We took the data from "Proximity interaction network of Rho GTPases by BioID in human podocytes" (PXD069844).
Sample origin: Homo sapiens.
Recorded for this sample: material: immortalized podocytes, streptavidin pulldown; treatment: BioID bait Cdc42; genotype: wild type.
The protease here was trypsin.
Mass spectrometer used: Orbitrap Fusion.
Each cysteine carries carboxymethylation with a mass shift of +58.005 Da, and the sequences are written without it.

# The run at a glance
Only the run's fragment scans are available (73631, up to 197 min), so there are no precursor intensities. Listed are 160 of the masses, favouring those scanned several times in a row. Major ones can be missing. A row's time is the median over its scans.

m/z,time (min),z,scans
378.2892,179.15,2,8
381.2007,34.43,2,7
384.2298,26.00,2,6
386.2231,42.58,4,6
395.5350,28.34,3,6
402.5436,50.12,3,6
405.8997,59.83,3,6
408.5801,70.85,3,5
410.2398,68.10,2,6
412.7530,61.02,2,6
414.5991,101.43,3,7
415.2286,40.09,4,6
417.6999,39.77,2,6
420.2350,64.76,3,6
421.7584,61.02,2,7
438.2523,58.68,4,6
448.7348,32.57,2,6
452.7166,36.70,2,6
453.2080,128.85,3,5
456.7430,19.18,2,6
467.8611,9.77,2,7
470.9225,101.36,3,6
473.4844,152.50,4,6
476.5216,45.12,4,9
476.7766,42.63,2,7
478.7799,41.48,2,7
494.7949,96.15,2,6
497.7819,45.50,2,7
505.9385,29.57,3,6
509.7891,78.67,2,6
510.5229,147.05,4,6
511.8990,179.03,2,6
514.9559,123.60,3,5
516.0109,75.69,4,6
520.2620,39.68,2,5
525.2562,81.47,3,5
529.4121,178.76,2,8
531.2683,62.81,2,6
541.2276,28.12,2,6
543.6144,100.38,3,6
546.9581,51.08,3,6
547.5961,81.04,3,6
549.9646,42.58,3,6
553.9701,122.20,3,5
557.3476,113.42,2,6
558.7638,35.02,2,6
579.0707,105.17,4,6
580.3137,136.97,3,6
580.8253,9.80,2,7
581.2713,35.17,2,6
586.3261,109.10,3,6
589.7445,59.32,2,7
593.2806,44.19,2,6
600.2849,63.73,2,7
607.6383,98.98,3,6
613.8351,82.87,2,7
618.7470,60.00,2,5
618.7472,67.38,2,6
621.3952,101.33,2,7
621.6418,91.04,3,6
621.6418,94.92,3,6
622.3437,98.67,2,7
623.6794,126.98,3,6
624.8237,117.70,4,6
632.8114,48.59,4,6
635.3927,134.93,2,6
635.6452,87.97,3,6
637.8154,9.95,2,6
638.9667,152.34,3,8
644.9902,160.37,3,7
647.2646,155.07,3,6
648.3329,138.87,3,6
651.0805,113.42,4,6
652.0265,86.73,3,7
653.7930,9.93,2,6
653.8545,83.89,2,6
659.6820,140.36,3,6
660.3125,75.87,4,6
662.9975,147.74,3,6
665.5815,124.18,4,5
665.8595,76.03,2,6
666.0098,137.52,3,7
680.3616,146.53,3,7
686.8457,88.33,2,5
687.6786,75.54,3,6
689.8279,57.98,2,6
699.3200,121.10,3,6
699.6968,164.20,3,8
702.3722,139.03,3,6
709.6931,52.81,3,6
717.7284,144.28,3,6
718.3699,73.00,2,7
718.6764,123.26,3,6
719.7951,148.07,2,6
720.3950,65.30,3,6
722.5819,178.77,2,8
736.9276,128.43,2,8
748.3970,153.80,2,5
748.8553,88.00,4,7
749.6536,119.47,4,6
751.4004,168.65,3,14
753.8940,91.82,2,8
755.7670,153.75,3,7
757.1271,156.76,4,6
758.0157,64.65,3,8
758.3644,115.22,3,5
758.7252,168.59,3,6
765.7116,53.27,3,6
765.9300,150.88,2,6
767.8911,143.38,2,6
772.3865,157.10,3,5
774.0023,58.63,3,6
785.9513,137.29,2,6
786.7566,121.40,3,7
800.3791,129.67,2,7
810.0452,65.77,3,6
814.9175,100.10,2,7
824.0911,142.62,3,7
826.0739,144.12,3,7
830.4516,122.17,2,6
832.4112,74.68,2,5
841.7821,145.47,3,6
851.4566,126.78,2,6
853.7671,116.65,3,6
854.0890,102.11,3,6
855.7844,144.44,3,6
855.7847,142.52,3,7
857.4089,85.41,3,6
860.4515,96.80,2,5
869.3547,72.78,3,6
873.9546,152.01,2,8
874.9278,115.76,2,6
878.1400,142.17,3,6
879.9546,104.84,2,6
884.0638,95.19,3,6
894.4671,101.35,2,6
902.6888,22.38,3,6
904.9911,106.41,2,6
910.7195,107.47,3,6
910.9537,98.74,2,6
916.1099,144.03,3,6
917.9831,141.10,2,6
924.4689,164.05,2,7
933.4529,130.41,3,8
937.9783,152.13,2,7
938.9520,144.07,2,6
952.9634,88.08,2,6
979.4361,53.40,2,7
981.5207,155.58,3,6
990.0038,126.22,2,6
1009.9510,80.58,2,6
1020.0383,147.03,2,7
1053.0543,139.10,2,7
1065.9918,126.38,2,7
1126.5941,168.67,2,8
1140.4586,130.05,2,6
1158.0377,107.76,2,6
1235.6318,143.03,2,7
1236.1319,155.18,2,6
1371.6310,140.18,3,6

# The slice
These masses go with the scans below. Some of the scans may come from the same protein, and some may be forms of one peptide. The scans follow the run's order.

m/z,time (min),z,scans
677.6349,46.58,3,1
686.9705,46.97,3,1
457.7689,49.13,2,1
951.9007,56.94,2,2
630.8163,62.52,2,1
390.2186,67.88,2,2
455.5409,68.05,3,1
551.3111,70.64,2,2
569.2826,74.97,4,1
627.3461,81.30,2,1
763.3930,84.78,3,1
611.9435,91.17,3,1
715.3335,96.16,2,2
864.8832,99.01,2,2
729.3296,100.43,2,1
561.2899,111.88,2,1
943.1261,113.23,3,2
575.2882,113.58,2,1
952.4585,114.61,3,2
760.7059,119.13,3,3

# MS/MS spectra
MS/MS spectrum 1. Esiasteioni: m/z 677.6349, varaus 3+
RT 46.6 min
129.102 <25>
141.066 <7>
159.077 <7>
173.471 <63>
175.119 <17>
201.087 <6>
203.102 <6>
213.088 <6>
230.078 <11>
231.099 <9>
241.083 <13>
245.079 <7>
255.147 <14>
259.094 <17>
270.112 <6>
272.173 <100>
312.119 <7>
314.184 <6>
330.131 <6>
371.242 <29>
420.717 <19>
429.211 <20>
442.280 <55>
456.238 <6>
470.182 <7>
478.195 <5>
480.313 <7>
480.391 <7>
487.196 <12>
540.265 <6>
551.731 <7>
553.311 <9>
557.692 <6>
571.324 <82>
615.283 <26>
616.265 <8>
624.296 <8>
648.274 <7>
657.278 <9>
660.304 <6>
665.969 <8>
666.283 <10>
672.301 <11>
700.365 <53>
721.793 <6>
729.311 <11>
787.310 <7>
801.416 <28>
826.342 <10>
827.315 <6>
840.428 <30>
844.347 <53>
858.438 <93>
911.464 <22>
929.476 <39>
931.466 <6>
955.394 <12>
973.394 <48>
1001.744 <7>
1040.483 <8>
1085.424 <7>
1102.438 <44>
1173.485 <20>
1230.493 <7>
Shortlist:
1. KANDGEGGDEEAGTEEAVPR (99%)
Assigned peaks: 141.07 = internal GT-H2O, 159.08 = internal GT, 175.12 = y(1), 201.09 = internal EA, 203.10 = internal TE-CO, 213.09 = internal TE-H2O, 230.08 = internal ND, 231.10 = internal TE, 241.08 = internal EE-H2O, 245.08 = internal DE, 255.15 = y(2)-NH3, 259.09 = internal EE, 272.17 = y(2), 312.12 = internal EEA-H2O, 314.18 = b(3), 330.13 = internal EEA, 371.24 = y(3), 420.72 = y(8)-H2O++, 429.21 = b(4), 442.28 = y(4), 456.24 = y(9)-H2O++, 478.20 = b(10)-H2O++, 487.20 = b(10)++, 553.31 = y(5)-H2O, 571.32 = y(5), 615.28 = b(6), 657.28 = b(14)-H2O++, 666.28 = b(14)++, 672.30 = b(7), 700.37 = y(6), 721.79 = b(15)-H2O++, 729.31 = b(8), 801.42 = y(7), 826.34 = b(9)-H2O, 827.32 = b(9)-NH3, 840.43 = y(8)-H2O, 844.35 = b(9), 858.44 = y(8), 911.46 = y(9)-H2O, 929.48 = y(9), 955.39 = b(10)-H2O, 973.39 = b(10), 1085.42 = b(11)-NH3, 1102.44 = b(11), 1173.49 = b(12), 1230.49 = b(13)

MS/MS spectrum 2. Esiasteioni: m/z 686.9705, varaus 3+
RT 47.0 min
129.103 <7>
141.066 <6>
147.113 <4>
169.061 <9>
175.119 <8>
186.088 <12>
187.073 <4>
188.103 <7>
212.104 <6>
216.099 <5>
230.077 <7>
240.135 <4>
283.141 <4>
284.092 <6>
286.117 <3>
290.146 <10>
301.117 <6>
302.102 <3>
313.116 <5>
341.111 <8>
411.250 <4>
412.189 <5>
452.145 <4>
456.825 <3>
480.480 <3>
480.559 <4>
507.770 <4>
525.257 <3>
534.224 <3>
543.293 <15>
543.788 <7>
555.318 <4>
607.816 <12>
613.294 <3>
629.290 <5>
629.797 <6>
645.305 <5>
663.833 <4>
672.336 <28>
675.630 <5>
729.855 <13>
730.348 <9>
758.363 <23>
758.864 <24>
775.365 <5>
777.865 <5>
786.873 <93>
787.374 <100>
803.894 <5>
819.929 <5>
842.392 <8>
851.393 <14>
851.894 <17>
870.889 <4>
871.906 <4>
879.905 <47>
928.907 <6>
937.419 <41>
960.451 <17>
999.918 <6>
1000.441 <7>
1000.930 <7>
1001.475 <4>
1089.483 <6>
Shortlist:
1. ANDGEGGDEEAGTEEAVPRR (99%)
Assigned peaks: 169.06 = b(2)-NH3, 175.12 = y(1), 186.09 = b(2), 187.07 = internal GE, 230.08 = internal ND, 284.09 = b(3)-NH3, 301.12 = b(3), 302.10 = internal DGE, 341.11 = b(4)-NH3, 411.25 = y(3)-NH3, 507.77 = y(9)++, 543.29 = y(10)++, 607.82 = y(11)++, 672.34 = y(12)++, 729.86 = y(13)++, 758.36 = y(14)++, 758.86 = y(14)++ isotope, 777.87 = y(15)-H2O++, 786.87 = y(15)++, 787.37 = y(15)++ isotope, 842.39 = y(16)-H2O++, 851.39 = y(16)++, 851.89 = y(16)++ isotope, 879.91 = y(17)++, 928.91 = y(18)-NH3++, 937.42 = y(18)++

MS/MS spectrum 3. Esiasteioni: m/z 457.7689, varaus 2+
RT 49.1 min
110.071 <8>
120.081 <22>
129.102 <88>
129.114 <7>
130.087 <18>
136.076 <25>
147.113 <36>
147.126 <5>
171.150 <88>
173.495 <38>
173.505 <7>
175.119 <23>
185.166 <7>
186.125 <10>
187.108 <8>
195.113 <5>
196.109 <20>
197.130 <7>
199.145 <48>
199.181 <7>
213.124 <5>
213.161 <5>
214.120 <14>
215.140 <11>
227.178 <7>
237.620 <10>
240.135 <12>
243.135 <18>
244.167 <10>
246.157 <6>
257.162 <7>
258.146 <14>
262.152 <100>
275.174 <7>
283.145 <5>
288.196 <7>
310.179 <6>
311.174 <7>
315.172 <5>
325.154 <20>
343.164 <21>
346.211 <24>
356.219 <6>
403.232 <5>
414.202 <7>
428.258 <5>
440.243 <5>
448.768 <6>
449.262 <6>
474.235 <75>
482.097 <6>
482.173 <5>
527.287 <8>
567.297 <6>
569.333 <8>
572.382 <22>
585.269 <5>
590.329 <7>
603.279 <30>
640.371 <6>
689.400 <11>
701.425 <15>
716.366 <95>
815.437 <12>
Shortlist:
1. [+27.9949]-GKELLAQK (85%)
2. other (15%)
Assigned peaks: 129.10 = y(1)-H2O, 130.09 = y(1)-NH3, 147.11 = y(1), 186.13 = a(2), 196.11 = b(2)-H2O, 214.12 = b(2), 257.16 = y(2)-H2O, 258.15 = y(2)-NH3, 275.17 = y(2), 315.17 = a(3), 325.15 = b(3)-H2O, 343.16 = b(3), 346.21 = y(3), 356.22 = internal ELL, 448.77 = p-H2O++, 449.26 = p-NH3++, 569.33 = b(5), 572.38 = y(5), 640.37 = b(6), 701.43 = y(6)

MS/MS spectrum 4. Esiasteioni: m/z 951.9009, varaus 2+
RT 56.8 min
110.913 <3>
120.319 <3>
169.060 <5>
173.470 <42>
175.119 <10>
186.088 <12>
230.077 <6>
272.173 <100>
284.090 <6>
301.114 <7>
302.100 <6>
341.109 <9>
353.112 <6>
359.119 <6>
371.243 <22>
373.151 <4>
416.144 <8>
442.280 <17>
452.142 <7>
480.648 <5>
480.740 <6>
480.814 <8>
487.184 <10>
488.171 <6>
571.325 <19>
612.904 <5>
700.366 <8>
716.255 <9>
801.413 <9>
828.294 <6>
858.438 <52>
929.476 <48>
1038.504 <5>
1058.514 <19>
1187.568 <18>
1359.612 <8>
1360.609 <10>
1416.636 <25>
Against scan 1, this peptide measures about 128.10 Da lighter. Shared peaks include that scan's y(2), y(3), y(4), y(5), y(6), y(7), y(8) and y(9). Moved by the same mass: that scan's b(3) to 186.09 (b(2) here), b(4) to 301.11 (b(3) here), b(6) to 487.18 (b(5) here), b(9) to 716.26 (b(8) here).
Shortlist:
1. ANDGEGGDEEAGTEEAVPR (99%)
Assigned peaks: 169.06 = b(2)-NH3, 175.12 = y(1), 186.09 = b(2), 230.08 = internal ND, 272.17 = y(2), 284.09 = b(3)-NH3, 301.11 = b(3), 302.10 = internal DGE, 341.11 = b(4)-NH3, 359.12 = internal DGEG, 371.24 = y(3), 416.14 = internal NDGE, 442.28 = y(4), 487.18 = b(5), 571.33 = y(5), 700.37 = y(6), 716.26 = b(8), 801.41 = y(7), 858.44 = y(8), 929.48 = y(9), 1058.51 = y(10), 1187.57 = y(11), 1359.61 = y(13), 1360.61 = y(13) isotope, 1416.64 = y(14)

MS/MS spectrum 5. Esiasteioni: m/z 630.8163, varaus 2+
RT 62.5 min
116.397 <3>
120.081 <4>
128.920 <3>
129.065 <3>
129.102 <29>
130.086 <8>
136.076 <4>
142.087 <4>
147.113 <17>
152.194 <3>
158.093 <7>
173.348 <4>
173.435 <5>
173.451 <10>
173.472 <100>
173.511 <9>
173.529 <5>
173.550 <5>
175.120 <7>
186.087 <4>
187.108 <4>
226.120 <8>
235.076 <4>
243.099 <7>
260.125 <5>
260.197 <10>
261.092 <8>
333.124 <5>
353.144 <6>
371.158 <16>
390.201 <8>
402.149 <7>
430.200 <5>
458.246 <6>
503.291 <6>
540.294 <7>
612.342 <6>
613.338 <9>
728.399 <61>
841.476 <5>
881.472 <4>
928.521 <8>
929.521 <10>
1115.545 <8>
Shortlist:
1. NAM[+15.9949]SLPQLNEK (99%)
Assigned peaks: 129.10 = y(1)-H2O, 130.09 = y(1)-NH3, 147.11 = y(1), 158.09 = a(2), 186.09 = b(2), 333.12 = b(3), 390.20 = y(3), 402.15 = b(4)-H2O, 503.29 = y(4), 613.34 = y(5)-H2O, 728.40 = y(6), 841.48 = y(7), 928.52 = y(8)

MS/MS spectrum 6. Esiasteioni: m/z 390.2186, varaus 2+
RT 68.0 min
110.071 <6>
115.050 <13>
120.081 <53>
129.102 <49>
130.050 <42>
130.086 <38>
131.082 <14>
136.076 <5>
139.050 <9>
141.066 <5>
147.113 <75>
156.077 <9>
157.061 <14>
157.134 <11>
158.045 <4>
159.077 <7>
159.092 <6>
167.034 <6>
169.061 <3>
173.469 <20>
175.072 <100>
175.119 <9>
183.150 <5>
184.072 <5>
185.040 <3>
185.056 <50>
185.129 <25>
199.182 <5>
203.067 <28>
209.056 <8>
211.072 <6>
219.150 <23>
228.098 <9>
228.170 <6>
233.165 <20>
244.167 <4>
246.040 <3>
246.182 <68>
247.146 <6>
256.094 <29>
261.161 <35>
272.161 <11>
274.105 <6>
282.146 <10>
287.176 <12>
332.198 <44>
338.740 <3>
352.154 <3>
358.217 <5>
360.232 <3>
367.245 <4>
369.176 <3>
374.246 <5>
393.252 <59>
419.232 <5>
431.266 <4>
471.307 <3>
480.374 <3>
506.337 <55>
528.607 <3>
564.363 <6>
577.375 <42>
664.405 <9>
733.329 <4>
Shortlist:
1. DSALFVK (99%)
Assigned peaks: 120.08 = F immonium, 129.10 = y(1)-H2O, 130.09 = y(1)-NH3, 131.08 = internal SA-CO, 141.07 = internal SA-H2O, 147.11 = y(1), 157.13 = internal AL-CO, 159.08 = internal SA, 175.07 = a(2), 185.06 = b(2)-H2O, 185.13 = internal AL, 203.07 = b(2), 219.15 = internal FV-CO, 228.17 = y(2)-H2O, 233.17 = internal LF-CO, 246.18 = y(2), 247.15 = internal FV, 256.09 = b(3)-H2O, 261.16 = internal LF, 272.16 = internal SAL, 274.11 = b(3), 332.20 = internal ALF, 360.23 = internal LFV, 369.18 = b(4)-H2O, 393.25 = y(3), 419.23 = internal SALF, 431.27 = internal ALFV, 506.34 = y(4), 577.38 = y(5), 664.41 = y(6)

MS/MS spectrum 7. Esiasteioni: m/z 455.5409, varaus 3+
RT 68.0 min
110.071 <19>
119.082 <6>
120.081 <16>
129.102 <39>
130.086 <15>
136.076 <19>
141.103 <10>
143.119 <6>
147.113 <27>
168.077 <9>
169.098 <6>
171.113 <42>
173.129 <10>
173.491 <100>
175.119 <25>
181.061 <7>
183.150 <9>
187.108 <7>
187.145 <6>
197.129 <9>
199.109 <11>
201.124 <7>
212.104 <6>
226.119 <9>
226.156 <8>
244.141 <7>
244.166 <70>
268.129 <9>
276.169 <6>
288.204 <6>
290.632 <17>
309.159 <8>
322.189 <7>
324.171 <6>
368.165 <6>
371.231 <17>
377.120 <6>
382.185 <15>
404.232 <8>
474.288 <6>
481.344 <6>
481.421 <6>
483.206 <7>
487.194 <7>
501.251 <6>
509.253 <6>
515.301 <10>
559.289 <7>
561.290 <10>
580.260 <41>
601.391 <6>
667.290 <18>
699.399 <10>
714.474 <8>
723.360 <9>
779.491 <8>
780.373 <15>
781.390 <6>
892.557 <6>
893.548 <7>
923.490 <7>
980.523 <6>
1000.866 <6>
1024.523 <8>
Shortlist:
1. NM[+15.9949]SVHLSPCFR (99%)
Assigned peaks: 110.07 = H immonium, 120.08 = F immonium, 175.12 = y(1), 290.63 = y(4)++, 322.19 = y(2), 483.21 = y(3), 580.26 = y(4), 667.29 = y(5), 780.37 = y(6)

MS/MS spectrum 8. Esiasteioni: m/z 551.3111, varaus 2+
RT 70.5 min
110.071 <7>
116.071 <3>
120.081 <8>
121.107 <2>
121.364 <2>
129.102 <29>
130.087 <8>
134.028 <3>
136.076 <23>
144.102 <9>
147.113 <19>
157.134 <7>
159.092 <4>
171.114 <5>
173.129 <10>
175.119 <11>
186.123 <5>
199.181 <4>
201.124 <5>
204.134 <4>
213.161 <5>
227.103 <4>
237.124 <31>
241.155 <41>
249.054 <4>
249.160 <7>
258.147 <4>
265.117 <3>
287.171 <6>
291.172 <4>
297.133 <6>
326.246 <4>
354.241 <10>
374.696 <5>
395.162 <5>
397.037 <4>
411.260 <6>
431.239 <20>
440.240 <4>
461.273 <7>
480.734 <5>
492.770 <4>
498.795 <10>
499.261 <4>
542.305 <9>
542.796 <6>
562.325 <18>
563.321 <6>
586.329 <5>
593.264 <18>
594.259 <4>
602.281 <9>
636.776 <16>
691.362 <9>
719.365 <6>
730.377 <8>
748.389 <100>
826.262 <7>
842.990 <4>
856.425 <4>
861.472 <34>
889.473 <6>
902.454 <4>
Shortlist:
1. [+27.9949]-VLLGETGKEK (85%)
2. other (15%)
Assigned peaks: 129.10 = y(1)-H2O, 130.09 = y(1)-NH3, 147.11 = y(1), 171.11 = internal LG, 186.12 = internal GK, 213.16 = a(2), 241.16 = b(2), 258.15 = y(2)-H2O, 287.17 = internal TGK, 326.25 = a(3), 354.24 = b(3), 374.70 = y(7)++, 411.26 = b(4), 431.24 = y(8)++, 461.27 = y(4), 542.31 = p-H2O++, 542.80 = p-NH3++, 562.33 = y(5), 691.36 = y(6), 730.38 = y(7)-H2O, 748.39 = y(7), 861.47 = y(8)

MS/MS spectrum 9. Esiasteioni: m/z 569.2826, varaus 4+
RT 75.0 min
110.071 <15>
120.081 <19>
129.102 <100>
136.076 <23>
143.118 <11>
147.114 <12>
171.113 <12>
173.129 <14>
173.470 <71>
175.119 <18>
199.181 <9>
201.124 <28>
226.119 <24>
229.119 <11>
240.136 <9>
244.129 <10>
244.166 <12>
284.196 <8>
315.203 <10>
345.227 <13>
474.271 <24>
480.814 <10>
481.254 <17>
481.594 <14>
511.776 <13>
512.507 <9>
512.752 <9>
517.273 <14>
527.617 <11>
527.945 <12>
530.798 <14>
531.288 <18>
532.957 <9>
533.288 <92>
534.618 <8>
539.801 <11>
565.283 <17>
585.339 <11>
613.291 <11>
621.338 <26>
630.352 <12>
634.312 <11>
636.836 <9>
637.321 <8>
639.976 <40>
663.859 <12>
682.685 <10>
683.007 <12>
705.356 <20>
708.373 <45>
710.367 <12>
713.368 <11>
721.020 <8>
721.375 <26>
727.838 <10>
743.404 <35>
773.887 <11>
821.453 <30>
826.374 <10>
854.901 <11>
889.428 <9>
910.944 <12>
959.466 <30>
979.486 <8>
Shortlist:
1. IDKPLCHSEDEKLSFEAVR (99%)
Assigned peaks: 110.07 = H immonium, 120.08 = F immonium, 175.12 = y(1), 201.12 = a(2), 229.12 = b(2), 345.23 = y(3), 474.27 = y(4), 530.80 = y(9)-H2O++, 531.29 = y(9)-NH3++, 539.80 = y(9)++, 621.34 = y(5), 639.98 = y(16)+++, 682.69 = y(17)+++, 705.36 = y(12)++, 708.37 = y(6), 710.37 = b(6)-H2O, 721.02 = y(18)+++, 773.89 = y(13)++, 821.45 = y(7), 910.94 = y(15)++, 959.47 = y(16)++

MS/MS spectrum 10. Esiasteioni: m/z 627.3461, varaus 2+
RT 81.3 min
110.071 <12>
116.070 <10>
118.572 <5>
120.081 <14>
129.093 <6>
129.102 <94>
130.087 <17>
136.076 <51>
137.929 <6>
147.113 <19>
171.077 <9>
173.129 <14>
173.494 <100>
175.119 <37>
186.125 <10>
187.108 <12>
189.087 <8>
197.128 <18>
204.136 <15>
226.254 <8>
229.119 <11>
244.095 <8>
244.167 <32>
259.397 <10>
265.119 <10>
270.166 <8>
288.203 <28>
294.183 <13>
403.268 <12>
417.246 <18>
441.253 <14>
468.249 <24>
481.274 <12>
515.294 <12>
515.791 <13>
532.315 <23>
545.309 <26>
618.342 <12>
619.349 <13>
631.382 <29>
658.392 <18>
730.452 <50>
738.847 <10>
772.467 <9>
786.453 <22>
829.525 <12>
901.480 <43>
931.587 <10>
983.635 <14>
Shortlist:
1. [-17.0265]-QLKDQLQEIR (99%)
Assigned peaks: 175.12 = y(1), 197.13 = a(2), 288.20 = y(2), 417.25 = y(3), 468.25 = b(4), 515.29 = y(8)++, 515.79 = y(8)++ isotope, 545.31 = y(4), 618.34 = p-H2O++, 658.39 = y(5), 786.45 = y(6), 901.48 = y(7)

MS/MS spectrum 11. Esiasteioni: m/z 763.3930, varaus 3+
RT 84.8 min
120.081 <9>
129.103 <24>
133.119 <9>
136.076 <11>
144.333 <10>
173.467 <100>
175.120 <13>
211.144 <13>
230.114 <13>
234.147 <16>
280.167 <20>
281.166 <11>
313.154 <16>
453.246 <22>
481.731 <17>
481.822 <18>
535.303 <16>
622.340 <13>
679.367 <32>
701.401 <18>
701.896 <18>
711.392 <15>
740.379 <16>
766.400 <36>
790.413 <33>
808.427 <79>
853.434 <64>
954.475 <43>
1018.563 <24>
Shortlist:
1. GPTGPPSTLPLSTQTSSGSSTLSK (90%)
Assigned peaks: 129.10 = y(1)-H2O, 211.14 = internal LP, 230.11 = internal TQ, 234.15 = y(2), 313.15 = b(4), 622.34 = y(6), 679.37 = y(7), 766.40 = y(8), 790.41 = b(9)-H2O, 808.43 = b(9), 853.43 = y(9), 954.48 = y(10), 1018.56 = b(11)

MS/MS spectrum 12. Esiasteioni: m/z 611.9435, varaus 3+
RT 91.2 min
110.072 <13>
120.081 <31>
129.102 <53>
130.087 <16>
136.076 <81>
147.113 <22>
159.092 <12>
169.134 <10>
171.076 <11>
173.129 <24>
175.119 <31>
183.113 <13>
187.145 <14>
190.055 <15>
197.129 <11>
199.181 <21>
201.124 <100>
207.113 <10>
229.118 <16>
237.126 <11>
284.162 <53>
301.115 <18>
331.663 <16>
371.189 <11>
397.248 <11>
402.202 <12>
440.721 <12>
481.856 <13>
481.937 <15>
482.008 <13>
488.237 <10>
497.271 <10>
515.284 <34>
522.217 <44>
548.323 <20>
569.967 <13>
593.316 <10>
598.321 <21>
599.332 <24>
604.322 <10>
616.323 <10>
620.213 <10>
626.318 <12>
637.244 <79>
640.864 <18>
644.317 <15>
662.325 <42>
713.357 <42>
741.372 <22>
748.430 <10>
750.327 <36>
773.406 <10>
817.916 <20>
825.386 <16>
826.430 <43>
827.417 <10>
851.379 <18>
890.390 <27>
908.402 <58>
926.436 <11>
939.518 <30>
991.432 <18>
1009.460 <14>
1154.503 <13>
Shortlist:
1. KGTDIM[+15.9949]YTGTLDCWR (99%)
Assigned peaks: 136.08 = Y immonium, 159.09 = W immonium, 175.12 = y(1), 201.12 = internal DI-CO, 229.12 = internal DI, 331.66 = b(6)++, 402.20 = b(4), 497.27 = b(5)-H2O, 515.28 = b(5), 522.22 = y(3), 598.32 = b(6)-CH4SO, 620.21 = y(4)-NH3, 637.24 = y(4), 644.32 = b(6)-H2O, 662.33 = b(6), 750.33 = y(5), 825.39 = b(7), 851.38 = y(6), 890.39 = y(7)-H2O, 908.40 = y(7), 926.44 = b(8), 991.43 = y(8)-H2O, 1009.46 = y(8), 1154.50 = y(9)-H2O

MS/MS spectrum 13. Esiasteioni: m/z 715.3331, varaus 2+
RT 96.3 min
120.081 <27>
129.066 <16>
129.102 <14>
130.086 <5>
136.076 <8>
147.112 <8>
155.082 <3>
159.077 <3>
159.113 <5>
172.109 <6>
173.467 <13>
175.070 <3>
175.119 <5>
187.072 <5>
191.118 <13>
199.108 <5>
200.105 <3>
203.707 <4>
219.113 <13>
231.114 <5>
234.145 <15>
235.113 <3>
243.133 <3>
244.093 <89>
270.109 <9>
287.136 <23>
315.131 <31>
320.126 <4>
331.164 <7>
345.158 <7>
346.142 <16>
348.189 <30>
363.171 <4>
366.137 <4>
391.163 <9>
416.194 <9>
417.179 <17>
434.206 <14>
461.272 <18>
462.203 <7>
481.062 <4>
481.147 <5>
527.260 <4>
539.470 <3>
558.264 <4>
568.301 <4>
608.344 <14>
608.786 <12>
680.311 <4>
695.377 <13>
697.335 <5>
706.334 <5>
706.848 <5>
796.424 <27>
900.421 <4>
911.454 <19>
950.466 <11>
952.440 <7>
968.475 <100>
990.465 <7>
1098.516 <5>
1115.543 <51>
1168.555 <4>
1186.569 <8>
Shortlist:
1. AGDAFGDTSFLNSK (99%)
Assigned peaks: 120.08 = F immonium, 129.07 = b(2), 129.10 = y(1)-H2O, 130.09 = y(1)-NH3, 147.11 = y(1), 159.08 = internal DA-CO, 187.07 = internal DA, 191.12 = internal AF-CO, 219.11 = internal AF, 234.15 = y(2), 244.09 = b(3), 287.14 = a(4), 315.13 = b(4), 320.13 = internal FGD, 331.16 = y(3)-NH3, 348.19 = y(3), 391.16 = internal GDAF, 434.21 = a(5), 461.27 = y(4), 462.20 = b(5), 558.26 = y(10)++, 608.34 = y(5), 695.38 = y(6), 706.33 = p-H2O++, 796.42 = y(7), 911.45 = y(8), 950.47 = y(9)-H2O, 968.48 = y(9), 1098.52 = y(10)-NH3, 1115.54 = y(10), 1168.56 = y(11)-H2O, 1186.57 = y(11)

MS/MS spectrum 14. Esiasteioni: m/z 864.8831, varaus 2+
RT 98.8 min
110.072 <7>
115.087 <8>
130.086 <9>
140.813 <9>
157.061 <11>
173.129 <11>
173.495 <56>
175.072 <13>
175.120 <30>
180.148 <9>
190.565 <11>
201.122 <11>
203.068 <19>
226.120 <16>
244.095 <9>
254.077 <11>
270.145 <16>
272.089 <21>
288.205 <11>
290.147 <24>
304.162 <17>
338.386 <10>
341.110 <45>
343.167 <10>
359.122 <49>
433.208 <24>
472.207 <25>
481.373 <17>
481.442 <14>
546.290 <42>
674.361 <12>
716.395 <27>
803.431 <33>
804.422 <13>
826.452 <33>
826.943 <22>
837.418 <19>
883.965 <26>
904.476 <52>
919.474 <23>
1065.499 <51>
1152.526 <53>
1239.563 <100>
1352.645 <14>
Shortlist:
1. DSSSLSSCTSGILEER (99%)
Assigned peaks: 175.07 = a(2), 175.12 = y(1), 203.07 = b(2), 272.09 = b(3)-H2O, 304.16 = y(2), 359.12 = b(4)-H2O, 433.21 = y(3), 472.21 = b(5)-H2O, 546.29 = y(4), 716.40 = y(6), 803.43 = y(7), 904.48 = y(8), 1065.50 = y(9), 1152.53 = y(10), 1239.56 = y(11), 1352.65 = y(12)

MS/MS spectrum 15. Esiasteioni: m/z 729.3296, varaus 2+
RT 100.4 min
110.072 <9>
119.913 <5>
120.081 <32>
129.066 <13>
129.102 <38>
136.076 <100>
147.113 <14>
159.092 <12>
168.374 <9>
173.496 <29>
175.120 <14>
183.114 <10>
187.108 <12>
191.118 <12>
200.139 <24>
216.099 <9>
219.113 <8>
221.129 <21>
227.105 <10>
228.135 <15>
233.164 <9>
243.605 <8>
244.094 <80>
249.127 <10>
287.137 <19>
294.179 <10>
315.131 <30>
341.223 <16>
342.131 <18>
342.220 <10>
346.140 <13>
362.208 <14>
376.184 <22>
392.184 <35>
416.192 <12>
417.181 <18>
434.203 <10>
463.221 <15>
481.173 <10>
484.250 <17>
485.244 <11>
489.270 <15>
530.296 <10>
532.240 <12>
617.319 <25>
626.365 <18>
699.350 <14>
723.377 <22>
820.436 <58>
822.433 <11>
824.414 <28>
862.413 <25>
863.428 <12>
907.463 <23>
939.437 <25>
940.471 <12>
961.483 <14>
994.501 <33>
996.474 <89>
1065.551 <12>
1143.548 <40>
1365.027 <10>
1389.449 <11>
Against scan 13, this peptide measures about 27.99 Da heavier. The peaks in common include scan 13's b(2), b(3), b(4) and y(1). Moved by the same mass: scan 13's y(3) to 376.18, y(4) to 489.27, y(6) to 723.38, y(7) to 824.41, y(8) to 939.44.
Shortlist:
1. AGDAFGDTSFLNS[+27.9949]K (90%)
Assigned peaks: 120.08 = F immonium, 129.07 = b(2), 129.10 = y(1)-H2O, 147.11 = y(1), 216.10 = a(3), 244.09 = b(3), 287.14 = a(4), 315.13 = b(4), 376.18 = y(3), 489.27 = y(4), 723.38 = y(6), 824.41 = y(7), 939.44 = y(8), 996.47 = y(9), 1143.55 = y(10)

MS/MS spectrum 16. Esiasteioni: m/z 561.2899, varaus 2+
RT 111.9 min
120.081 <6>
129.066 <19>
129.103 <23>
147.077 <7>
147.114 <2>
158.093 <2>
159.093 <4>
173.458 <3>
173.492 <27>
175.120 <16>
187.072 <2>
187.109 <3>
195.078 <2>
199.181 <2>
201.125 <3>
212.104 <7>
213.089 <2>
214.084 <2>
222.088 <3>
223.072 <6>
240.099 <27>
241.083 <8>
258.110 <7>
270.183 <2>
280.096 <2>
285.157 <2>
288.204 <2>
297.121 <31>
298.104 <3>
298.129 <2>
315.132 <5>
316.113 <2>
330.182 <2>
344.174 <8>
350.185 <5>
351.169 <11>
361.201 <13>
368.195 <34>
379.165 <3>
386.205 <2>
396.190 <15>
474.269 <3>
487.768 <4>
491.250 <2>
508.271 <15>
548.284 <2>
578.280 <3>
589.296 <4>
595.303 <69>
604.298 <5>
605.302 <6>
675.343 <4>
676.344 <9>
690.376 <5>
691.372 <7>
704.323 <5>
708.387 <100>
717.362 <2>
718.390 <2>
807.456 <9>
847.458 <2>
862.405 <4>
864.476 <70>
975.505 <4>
Shortlist:
1. EQGVLSFWR (99%)
Assigned peaks: 120.08 = F immonium, 158.09 = y(1)-NH3, 159.09 = W immonium, 175.12 = y(1), 201.13 = internal LS, 240.10 = b(2)-H2O, 241.08 = b(2)-NH3, 258.11 = b(2), 270.18 = internal GVL, 285.16 = internal QGV, 297.12 = b(3)-H2O, 298.10 = b(3)-NH3, 315.13 = b(3), 344.17 = y(2)-NH3, 361.20 = y(2), 396.19 = b(4)-H2O, 487.77 = y(8)-H2O++, 508.27 = y(3), 578.28 = y(4)-NH3, 595.30 = y(4), 690.38 = y(5)-H2O, 708.39 = y(5), 807.46 = y(6), 847.46 = y(7)-NH3, 864.48 = y(7), 975.51 = y(8)-NH3

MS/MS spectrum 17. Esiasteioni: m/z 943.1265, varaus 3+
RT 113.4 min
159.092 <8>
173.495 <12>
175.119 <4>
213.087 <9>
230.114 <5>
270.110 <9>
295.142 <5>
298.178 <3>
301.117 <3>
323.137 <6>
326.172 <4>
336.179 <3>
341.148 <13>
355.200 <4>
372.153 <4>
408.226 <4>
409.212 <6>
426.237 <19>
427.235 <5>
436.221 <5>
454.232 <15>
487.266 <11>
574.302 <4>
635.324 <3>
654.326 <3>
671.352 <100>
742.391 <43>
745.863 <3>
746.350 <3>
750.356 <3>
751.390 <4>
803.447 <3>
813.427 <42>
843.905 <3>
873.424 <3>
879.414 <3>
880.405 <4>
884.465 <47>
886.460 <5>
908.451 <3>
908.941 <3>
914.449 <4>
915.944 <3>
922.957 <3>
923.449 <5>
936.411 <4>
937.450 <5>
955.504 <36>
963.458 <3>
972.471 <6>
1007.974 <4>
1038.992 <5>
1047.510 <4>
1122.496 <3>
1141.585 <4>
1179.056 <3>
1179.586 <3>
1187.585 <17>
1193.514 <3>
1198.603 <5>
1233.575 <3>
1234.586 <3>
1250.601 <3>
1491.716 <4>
Shortlist:
1. AGPDLPSLPSHALEDEGWAAAAPSPGSAR (90%)
Assigned peaks: 159.09 = W immonium, 175.12 = y(1), 213.09 = internal PD, 270.11 = internal GPD, 298.18 = internal LPS, 323.14 = b(4)-H2O, 326.17 = internal PDL, 336.18 = y(7)++, 341.15 = b(4), 426.24 = a(5), 436.22 = b(5)-H2O, 454.23 = b(5), 487.27 = y(5), 574.30 = y(6), 654.33 = y(7)-NH3, 671.35 = y(7), 742.39 = y(8), 813.43 = y(9), 843.91 = b(17)++, 884.47 = y(10), 937.45 = p-NH3+++, 955.50 = y(11), 963.46 = b(19)-H2O++, 972.47 = b(19)++, 1007.97 = b(20)++, 1038.99 = y(21)++, 1141.59 = y(12), 1179.06 = y(24)-NH3++, 1187.59 = y(24)++, 1198.60 = y(13)

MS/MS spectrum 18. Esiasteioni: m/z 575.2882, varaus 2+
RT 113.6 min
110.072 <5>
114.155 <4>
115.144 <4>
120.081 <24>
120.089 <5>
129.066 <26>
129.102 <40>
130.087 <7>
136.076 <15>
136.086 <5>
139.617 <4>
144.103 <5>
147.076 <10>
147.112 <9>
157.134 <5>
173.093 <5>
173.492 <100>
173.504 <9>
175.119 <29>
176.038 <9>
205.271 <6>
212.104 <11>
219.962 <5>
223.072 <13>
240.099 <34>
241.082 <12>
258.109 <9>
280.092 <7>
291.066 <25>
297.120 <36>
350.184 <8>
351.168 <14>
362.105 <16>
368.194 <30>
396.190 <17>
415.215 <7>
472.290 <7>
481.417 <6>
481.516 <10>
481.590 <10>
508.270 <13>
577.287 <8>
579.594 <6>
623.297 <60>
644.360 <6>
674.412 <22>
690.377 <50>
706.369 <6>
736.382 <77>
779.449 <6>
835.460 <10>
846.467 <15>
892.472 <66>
Against scan 16, this peptide measures about 28.00 Da heavier. The peaks in common include that scan's b(2), y(1) and y(3). Shifted by that mass: scan 16's y(4) to 623.30, y(5) to 736.38, y(7) to 892.47.
Shortlist:
1. EQGVLS[+27.9949]FWR (90%)
Assigned peaks: 120.08 = F immonium, 175.12 = y(1), 240.10 = b(2)-H2O, 241.08 = b(2)-NH3, 258.11 = b(2), 297.12 = b(3)-H2O, 396.19 = b(4)-H2O, 508.27 = y(3), 623.30 = y(4), 736.38 = y(5), 892.47 = y(7)

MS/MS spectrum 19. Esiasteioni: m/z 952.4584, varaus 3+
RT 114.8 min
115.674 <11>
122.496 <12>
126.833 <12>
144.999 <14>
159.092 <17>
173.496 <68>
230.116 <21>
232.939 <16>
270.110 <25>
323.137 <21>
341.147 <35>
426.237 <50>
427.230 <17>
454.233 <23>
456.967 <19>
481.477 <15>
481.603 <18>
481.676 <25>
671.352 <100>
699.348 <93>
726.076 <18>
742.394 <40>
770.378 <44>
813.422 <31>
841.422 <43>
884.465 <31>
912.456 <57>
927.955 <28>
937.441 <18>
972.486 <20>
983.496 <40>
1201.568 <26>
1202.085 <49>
Shortlist:
1. AGPDLPSLPSHALEDEGWAAAAPS[+27.9949]PGSAR (20%)
2. AGPDLPSLPSHALEDEGWAAAAPSPGS[+27.9949]AR (20%)
3. other (60%)
Assigned peaks, assuming the first: 159.09 = W immonium, 270.11 = internal GPD, 323.14 = b(4)-H2O, 341.15 = b(4), 426.24 = a(5), 454.23 = b(5), 699.35 = y(7), 770.38 = y(8), 841.42 = y(9), 912.46 = y(10), 927.96 = b(18)-H2O++, 983.50 = y(11), 1201.57 = y(24)++

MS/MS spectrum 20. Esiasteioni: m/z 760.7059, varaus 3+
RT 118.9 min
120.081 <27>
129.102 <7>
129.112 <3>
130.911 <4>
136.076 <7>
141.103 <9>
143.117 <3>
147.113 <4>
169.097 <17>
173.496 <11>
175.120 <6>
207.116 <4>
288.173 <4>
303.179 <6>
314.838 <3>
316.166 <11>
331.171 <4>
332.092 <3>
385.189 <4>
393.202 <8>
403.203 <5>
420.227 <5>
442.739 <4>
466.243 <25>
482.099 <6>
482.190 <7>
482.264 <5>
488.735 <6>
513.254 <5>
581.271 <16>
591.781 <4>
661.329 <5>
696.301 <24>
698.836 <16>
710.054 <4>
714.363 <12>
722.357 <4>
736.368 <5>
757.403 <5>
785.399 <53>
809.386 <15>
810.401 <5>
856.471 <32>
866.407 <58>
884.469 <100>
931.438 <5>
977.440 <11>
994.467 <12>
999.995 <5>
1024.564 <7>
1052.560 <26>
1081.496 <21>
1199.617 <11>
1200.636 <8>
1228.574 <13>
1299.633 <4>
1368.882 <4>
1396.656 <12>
Shortlist:
1. [-17.0265]-QRPYSVAVPAFSQGLDDYGAR (99%)
Assigned peaks: 120.08 = F immonium, 136.08 = Y immonium, 141.10 = internal PA-CO, 169.10 = internal PA, 175.12 = y(1), 303.18 = y(3), 316.17 = internal PAF, 393.20 = b(7)++, 403.20 = internal PAFS, 442.74 = b(8)++, 466.24 = y(4), 482.26 = b(9)-H2O++, 488.74 = y(9)-H2O++, 581.27 = y(5), 696.30 = y(6), 698.84 = y(13)++, 714.36 = b(6), 736.37 = b(14)++, 757.40 = a(7), 785.40 = b(7), 809.39 = y(7), 856.47 = a(8), 866.41 = y(8), 884.47 = b(8), 977.44 = y(9)-NH3, 994.47 = y(9), 1024.56 = a(10), 1052.56 = b(10), 1081.50 = y(10), 1199.62 = b(11), 1228.57 = y(11), 1396.66 = y(13)

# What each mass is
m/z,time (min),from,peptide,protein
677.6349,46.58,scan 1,KANDGEGGDEEAGTEEAVPR,CDC42EP4
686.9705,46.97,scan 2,ANDGEGGDEEAGTEEAVPRR,CDC42EP4
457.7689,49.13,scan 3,[+27.9949]-GKELLAQK,BAIAP2
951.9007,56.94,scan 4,ANDGEGGDEEAGTEEAVPR,CDC42EP4
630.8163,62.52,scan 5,NAM[+15.9949]SLPQLNEK,CDC42EP4
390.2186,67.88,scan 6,DSALFVK,CDC42EP4
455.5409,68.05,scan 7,NM[+15.9949]SVHLSPCFR,RPS11
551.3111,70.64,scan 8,[+27.9949]-VLLGETGKEK,RPS11
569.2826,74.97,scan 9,IDKPLCHSEDEKLSFEAVR,STIM1
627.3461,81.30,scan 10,[-17.0265]-QLKDQLQEIR,RASSF8
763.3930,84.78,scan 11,GPTGPPSTLPLSTQTSSGSSTLSK,ASAP1
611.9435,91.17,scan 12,KGTDIM[+15.9949]YTGTLDCWR,SLC25A5
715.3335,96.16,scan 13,AGDAFGDTSFLNSK,CDC42EP4
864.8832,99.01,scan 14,DSSSLSSCTSGILEER,CDC42EP4
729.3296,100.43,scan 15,AGDAFGDTSFLNS[+27.9949]K,CDC42EP4
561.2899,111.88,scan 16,EQGVLSFWR,SLC25A5 (or a close relative)
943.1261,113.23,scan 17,AGPDLPSLPSHALEDEGWAAAAPSPGSAR,CDC42EP4
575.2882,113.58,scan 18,EQGVLS[+27.9949]FWR,SLC25A5 (or a close relative)
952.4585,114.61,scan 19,AGPDLPSLPSHALEDEGWAAAAPS[+27.9949]PGSAR (only a guess),"CDC42EP4, if the peptide is right"
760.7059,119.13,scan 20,[-17.0265]-QRPYSVAVPAFSQGLDDYGAR,BAIAP2

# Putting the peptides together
- Scans 1, 2, 4, 5, 6, 13, 14, 15 and 17: 8 peptides of Cdc42 effector protein 4 (CDC42EP4, Q9H3Q1). These scans cover residues 43-56, 108-125, 146-166, 269-297 and 306-321 of its 356 residues. Scan 19 may belong here too.
- Scans 3 and 20: 2 peptides of BAR/IMD domain-containing adapter protein 2 (BAIAP2, Q9UQB8). These scans cover residues 215-222 and 488-508 of its 552 residues.
- Scans 7 and 8: 2 peptides of Small ribosomal subunit protein uS17 (RPS11, P62280). These scans cover residues 23-32 and 108-118 of its 158 residues.
- Scans 12, 16 and 18: 2 peptides of ADP/ATP translocase 2 (SLC25A5, P05141). These scans cover residues 64-72 and 245-259 of its 298 residues. 1 of the peptides could also come from a close relative.